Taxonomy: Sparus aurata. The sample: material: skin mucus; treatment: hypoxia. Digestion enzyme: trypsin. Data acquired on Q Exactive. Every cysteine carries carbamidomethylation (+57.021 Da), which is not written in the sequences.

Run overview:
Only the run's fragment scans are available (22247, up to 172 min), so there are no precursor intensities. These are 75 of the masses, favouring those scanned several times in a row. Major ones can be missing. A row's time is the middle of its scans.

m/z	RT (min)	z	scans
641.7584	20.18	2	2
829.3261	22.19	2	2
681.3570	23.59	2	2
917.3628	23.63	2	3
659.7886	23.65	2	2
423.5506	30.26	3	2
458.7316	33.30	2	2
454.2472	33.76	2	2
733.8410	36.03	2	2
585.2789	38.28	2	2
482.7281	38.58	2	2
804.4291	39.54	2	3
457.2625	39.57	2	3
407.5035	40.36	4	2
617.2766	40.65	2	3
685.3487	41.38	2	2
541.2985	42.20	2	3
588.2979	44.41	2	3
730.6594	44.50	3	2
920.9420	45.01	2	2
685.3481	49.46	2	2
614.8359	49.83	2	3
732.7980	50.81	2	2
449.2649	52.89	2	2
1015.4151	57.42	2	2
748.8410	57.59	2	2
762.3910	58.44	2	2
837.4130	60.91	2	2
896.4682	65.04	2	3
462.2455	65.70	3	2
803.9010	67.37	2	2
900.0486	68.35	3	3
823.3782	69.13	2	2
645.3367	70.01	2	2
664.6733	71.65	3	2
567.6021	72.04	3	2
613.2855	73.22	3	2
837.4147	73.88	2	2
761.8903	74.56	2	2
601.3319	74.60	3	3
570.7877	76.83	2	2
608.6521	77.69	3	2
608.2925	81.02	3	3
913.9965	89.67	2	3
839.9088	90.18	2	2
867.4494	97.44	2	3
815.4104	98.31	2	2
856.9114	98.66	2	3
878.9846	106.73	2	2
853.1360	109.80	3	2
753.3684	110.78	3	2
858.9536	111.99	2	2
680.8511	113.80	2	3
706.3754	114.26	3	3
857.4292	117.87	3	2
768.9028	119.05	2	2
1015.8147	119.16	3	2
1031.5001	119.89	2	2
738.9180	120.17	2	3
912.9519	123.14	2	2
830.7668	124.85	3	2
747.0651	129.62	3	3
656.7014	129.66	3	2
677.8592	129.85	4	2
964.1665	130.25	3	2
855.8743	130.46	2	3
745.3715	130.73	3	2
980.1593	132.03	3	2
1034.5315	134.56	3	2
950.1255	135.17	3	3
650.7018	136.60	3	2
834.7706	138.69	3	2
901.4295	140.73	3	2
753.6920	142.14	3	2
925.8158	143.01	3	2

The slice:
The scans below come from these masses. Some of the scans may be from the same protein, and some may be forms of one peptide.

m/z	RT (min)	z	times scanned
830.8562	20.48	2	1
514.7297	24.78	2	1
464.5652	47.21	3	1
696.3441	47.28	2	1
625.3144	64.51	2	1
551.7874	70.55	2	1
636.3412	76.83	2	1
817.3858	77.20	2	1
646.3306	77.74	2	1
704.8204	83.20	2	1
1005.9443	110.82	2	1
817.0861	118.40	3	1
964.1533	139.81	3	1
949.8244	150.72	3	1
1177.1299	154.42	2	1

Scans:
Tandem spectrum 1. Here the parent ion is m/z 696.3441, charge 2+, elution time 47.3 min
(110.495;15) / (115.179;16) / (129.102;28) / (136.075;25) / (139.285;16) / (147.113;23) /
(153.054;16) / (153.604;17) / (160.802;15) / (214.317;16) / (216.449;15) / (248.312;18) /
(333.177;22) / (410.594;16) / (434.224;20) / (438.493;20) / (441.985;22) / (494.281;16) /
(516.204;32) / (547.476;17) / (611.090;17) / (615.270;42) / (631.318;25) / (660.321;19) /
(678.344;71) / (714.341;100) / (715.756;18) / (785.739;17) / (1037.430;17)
Potential peptides:
#1 DREDVVPFTGEK, 99%
Peak assignments: 129.102 [y1-H2O], 147.113 [y1], 333.177 [y3], 434.224 [y4], 516.204 [b4], 615.270 [b5], 678.344 [y6], 714.341 [b6]

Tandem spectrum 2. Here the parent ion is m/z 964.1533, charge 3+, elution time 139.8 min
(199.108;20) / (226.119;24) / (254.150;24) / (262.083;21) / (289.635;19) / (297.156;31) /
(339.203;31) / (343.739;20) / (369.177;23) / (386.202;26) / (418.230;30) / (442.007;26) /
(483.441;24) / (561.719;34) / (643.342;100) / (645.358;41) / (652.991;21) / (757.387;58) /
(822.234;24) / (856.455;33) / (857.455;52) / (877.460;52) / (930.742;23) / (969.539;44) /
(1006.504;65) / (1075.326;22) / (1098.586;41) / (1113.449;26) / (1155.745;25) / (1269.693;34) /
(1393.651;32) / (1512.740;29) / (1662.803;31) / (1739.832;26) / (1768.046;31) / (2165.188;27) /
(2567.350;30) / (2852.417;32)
Potential peptides:
#1 DRSSGTSSSVAFTPLQ[+0.9840]GLEIVNPQAAEK, 40%
#2 DRSSGTSSSVAFTPLQGLEIVNPQAAEK at M+1, 15%
Peak assignments (first sequence): 297.156 [int PQA], 418.230 [y4], 643.342 [y6], 757.387 [y7], 856.455 [y8], 969.539 [y9], 1098.586 [y10]

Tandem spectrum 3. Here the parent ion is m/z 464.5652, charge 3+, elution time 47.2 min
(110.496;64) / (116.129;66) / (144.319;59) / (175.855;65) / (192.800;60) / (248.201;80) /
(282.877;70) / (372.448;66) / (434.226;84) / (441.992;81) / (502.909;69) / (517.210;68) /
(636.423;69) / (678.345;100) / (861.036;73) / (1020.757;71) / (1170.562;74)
Potential peptides:
#1 DREDVVPFTGEK, 60%
Peak assignments: 434.226 [y4], 678.345 [y6]

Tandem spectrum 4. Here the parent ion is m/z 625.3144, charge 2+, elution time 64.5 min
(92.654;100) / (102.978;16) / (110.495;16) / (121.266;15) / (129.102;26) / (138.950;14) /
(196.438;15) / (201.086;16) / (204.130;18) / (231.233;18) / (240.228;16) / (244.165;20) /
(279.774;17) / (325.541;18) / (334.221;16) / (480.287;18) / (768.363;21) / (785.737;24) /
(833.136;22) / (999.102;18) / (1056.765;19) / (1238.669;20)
Potential peptides:
#1 AEFSPAQFAGPK, 60%
Peak assignments: 129.102 [y1-H2O], 201.086 [b2], 244.165 [y2]

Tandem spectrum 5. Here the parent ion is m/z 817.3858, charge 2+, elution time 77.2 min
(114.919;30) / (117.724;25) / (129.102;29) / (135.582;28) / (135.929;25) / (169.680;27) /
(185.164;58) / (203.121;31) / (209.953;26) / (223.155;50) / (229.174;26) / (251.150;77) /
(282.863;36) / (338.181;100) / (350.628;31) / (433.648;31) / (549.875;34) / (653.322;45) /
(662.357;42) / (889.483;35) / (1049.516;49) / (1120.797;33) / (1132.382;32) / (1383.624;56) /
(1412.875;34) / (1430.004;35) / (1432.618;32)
Potential peptides:
#1 HLCDQVIDISDYR, 90%
Peak assignments: 223.155 [a2], 251.150 [b2], 338.181 [y2], 653.322 [y5], 1383.624 [y11]

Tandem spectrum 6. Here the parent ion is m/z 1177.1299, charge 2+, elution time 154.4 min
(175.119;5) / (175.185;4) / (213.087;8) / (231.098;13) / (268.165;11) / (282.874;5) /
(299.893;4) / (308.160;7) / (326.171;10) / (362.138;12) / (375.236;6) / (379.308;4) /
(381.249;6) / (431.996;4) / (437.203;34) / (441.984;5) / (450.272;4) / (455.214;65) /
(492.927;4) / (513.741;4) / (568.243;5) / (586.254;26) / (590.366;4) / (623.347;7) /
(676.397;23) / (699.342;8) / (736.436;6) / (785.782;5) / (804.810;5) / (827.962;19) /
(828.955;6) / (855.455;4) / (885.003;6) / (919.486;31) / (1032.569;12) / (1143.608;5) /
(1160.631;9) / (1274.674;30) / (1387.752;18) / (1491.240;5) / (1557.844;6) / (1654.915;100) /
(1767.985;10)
Potential peptides:
#1 [-17.0265]-QLTEMLPGILNQLGADSLTSLR, 99%
Peak assignments: 175.119 [y1], 213.087 [int TE-H2O], 231.098 [int TE], 268.165 [int LPG], 308.160 [b3-H2O], 326.171 [b3], 362.138 [int TEM], 375.236 [y3], 381.249 [int LPGI], 437.203 [b4-H2O], 455.214 [b4], 568.243 [b5-H2O], 586.254 [b5], 676.397 [y6], 699.342 [b6], 827.962 [y16^2], 919.486 [y9], 1032.569 [y10], 1143.608 [y11-NH3], 1160.631 [y11], 1274.674 [y12], 1387.752 [y13], 1654.915 [y16], 1767.985 [y17]

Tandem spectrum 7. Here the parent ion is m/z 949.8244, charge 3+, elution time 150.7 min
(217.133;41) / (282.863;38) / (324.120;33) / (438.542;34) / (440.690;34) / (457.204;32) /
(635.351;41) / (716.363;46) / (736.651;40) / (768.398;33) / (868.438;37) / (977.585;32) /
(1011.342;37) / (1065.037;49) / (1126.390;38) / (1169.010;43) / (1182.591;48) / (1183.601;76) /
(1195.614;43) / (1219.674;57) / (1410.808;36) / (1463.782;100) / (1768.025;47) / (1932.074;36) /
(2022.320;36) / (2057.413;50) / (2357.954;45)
Potential peptides:
#1 GPSNTTLITPAEMAPFTEQLLNNLFK, 60%
Peak assignments: 457.204 [b5], 635.351 [y5], 716.363 [int PFTEQL], 868.438 [b9-NH3], 1182.591 [b12], 1219.674 [y10], 1463.782 [y12]

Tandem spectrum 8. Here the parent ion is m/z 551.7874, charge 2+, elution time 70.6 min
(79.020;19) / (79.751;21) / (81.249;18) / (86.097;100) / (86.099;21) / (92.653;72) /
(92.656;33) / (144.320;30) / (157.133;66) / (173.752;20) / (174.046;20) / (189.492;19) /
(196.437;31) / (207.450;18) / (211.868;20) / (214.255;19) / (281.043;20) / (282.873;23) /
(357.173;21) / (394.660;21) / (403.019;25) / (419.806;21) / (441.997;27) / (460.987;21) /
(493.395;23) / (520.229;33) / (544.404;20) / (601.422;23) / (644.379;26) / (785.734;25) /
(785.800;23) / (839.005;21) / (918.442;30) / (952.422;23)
Potential peptides:
#1 ALGDLINACR, 90%
Peak assignments: 86.097 [immonium L/I], 157.133 [a2], 357.173 [b4], 520.229 [y4], 918.442 [y8]

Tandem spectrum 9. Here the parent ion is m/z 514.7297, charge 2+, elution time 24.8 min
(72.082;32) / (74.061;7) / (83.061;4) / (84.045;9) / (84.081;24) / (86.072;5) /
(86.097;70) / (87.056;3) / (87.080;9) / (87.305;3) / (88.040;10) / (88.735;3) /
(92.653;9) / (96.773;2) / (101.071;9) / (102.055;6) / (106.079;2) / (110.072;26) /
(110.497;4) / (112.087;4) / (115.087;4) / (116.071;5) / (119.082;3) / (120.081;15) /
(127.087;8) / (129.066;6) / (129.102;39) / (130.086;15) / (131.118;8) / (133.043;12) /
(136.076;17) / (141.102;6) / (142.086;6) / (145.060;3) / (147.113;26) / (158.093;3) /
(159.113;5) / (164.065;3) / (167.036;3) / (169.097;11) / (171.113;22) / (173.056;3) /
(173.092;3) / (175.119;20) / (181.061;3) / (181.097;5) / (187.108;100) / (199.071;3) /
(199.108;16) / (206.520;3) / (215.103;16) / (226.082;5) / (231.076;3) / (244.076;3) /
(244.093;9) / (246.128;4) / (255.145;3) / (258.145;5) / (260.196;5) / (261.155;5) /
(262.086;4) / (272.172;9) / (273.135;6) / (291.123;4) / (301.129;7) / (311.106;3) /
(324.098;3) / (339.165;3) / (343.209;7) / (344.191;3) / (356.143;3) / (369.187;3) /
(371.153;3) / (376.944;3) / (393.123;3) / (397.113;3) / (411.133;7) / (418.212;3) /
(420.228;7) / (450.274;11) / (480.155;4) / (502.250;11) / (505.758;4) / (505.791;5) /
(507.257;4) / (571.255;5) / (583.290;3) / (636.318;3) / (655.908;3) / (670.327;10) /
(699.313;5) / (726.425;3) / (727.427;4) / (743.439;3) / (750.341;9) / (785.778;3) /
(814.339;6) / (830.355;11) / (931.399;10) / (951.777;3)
Potential peptides:
#1 PTCSYCIK, 99%
Peak assignments: 74.061 [immonium T], 84.081 [immonium K-NH3], 86.097 [immonium L/I], 129.102 [y1-H2O], 130.086 [y1-NH3], 133.043 [immonium C(cam)], 136.076 [immonium Y], 147.113 [y1], 171.113 [a2], 181.097 [b2-H2O], 199.108 [b2], 260.196 [y2], 393.123 [int CSY-H2O], 411.133 [int CSY], 420.228 [y3], 583.290 [y4], 670.327 [y5], 830.355 [y6], 931.399 [y7]

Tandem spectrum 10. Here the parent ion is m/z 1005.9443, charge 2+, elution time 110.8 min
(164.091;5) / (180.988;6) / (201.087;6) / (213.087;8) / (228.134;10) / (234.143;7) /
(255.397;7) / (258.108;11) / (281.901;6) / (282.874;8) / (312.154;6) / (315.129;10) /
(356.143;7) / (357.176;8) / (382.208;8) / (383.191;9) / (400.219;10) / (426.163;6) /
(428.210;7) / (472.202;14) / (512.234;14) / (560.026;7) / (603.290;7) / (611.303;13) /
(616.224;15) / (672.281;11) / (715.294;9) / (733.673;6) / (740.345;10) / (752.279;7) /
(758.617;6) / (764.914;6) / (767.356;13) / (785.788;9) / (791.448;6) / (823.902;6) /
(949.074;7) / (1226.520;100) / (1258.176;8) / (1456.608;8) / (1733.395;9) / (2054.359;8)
Potential peptides:
#1 AEGGLEDIPEEMEVDYSK, 99%
Peak assignments: 201.087 [b2], 228.134 [int GGL], 234.143 [y2], 258.108 [b3], 315.129 [b4], 356.143 [int PEE], 357.176 [int EGGL], 400.219 [a5], 428.210 [b5], 512.234 [y4], 611.303 [y5], 616.224 [int PEEME], 672.281 [b7], 715.294 [int PEEMEV], 740.345 [y6], 767.356 [b8-H2O], 1226.520 [y10]

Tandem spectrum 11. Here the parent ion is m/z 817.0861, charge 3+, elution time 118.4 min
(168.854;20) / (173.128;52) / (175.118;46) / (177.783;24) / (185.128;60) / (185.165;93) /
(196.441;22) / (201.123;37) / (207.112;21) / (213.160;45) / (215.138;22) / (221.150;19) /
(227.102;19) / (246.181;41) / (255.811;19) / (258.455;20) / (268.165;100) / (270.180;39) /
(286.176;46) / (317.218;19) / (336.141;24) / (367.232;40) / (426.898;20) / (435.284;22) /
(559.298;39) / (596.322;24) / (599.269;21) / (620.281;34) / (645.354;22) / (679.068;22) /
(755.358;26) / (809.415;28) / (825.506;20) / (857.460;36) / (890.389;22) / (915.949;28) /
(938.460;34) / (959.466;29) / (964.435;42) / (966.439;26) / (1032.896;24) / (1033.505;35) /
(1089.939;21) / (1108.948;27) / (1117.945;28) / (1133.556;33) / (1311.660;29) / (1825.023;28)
Potential peptides:
#1 AITVFSPDGHLFQVEYAQEAVK, 90%
Peak assignments: 185.128 [b2], 246.181 [y2], 268.165 [b3-H2O], 286.176 [b3], 317.218 [y3], 367.232 [b4-H2O], 645.354 [y6], 915.949 [y16^2], 938.460 [b17^2], 959.466 [y17^2], 1311.660 [y11]

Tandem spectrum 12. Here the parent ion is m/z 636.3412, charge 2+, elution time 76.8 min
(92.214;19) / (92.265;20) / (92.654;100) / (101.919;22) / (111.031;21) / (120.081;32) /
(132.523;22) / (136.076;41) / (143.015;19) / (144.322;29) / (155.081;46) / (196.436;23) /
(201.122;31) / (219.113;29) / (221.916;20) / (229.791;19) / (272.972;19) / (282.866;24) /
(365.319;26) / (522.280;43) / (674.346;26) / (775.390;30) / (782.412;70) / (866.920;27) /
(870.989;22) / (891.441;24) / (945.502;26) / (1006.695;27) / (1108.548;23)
Potential peptides:
#1 AFSALPIGPDQR, 60%
Peak assignments: 120.081 [immonium F], 219.113 [b2], 782.412 [y7]

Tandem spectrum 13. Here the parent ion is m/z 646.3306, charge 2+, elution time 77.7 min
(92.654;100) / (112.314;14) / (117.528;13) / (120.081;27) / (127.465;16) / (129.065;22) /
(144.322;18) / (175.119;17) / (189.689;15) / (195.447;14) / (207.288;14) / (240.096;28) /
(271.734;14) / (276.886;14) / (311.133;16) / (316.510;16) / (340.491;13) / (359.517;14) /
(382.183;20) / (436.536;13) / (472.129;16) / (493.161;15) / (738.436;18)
Potential peptides: unassigned

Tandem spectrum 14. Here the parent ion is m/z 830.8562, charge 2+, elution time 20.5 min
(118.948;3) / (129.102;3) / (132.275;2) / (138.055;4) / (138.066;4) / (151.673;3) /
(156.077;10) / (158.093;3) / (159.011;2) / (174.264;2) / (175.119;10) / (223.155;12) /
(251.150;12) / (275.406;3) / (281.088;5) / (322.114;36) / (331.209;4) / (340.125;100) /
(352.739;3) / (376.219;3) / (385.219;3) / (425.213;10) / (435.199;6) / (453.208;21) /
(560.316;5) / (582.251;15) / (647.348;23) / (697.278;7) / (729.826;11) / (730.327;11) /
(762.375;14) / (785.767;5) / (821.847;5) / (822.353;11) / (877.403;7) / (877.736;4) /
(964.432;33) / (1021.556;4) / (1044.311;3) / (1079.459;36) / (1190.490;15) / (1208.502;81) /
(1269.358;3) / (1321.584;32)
Potential peptides:
#1 SDHIEDSDDSSAAGVR, 75%
Peak assignments: 158.093 [y1-NH3], 175.119 [y1], 223.155 [int HI-CO], 251.150 [int HI], 322.114 [b3-H2O], 331.209 [y3], 340.125 [b3], 385.219 [y4-NH3], 425.213 [a4], 435.199 [b4-H2O], 453.208 [b4], 560.316 [y6], 582.251 [b5], 647.348 [y7], 697.278 [b6], 729.826 [y14^2], 730.327 [y14^2 isotope], 762.375 [y8], 821.847 [precursor-H2O^2], 877.403 [y9], 964.432 [y10], 1079.459 [y11], 1190.490 [y12-H2O], 1208.502 [y12], 1321.584 [y13]

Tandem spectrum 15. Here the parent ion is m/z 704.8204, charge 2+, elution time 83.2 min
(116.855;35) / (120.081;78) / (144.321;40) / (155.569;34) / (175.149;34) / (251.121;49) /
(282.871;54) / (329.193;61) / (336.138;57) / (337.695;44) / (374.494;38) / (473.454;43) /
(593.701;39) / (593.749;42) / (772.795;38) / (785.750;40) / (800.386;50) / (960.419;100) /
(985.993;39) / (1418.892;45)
Potential peptides:
#1 MFGICVQEDGPR, 90%
Peak assignments: 120.081 [immonium F], 251.121 [a2], 329.193 [y3], 336.138 [b3], 800.386 [y7], 960.419 [y8]

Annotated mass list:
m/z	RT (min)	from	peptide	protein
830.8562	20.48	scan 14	SDHIEDSDDSSAAGVR (uncertain)	-
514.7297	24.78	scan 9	PTCSYCIK	GLRX
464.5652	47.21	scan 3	DREDVVPFTGEK (uncertain)	TMOD3, if the peptide is right
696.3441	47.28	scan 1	DREDVVPFTGEK	TMOD3
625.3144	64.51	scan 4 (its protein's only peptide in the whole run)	AEFSPAQFAGPK (uncertain)	RNF10, if the peptide is right (rests on one peptide)
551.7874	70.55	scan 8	ALGDLINACR	a variant or close relative of MLKL
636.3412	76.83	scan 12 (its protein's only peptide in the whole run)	AFSALPIGPDQR (uncertain)	STX7, if the peptide is right (rests on one peptide)
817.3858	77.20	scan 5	HLCDQVIDISDYR	NOP58
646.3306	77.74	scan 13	unlabelled	-
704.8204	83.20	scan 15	MFGICVQEDGPR	MLKL
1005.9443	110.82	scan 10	AEGGLEDIPEEMEVDYSK	PRPF31
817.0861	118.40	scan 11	AITVFSPDGHLFQVEYAQEAVK	PSMA8
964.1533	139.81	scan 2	DRSSGTSSSVAFTPLQ[+0.9840]GLEIVNPQAAEK (only a guess)	PRPF31, if the peptide is right
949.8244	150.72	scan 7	GPSNTTLITPAEMAPFTEQLLNNLFK (uncertain)	CSE1L, if the peptide is right
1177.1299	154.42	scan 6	[-17.0265]-QLTEMLPGILNQLGADSLTSLR	BTF3

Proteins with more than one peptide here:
- Scans 8 and 15: 2 peptides of Mixed lineage kinase domain like pseudokinase (MLKL, A0A671U353) or of its close relatives.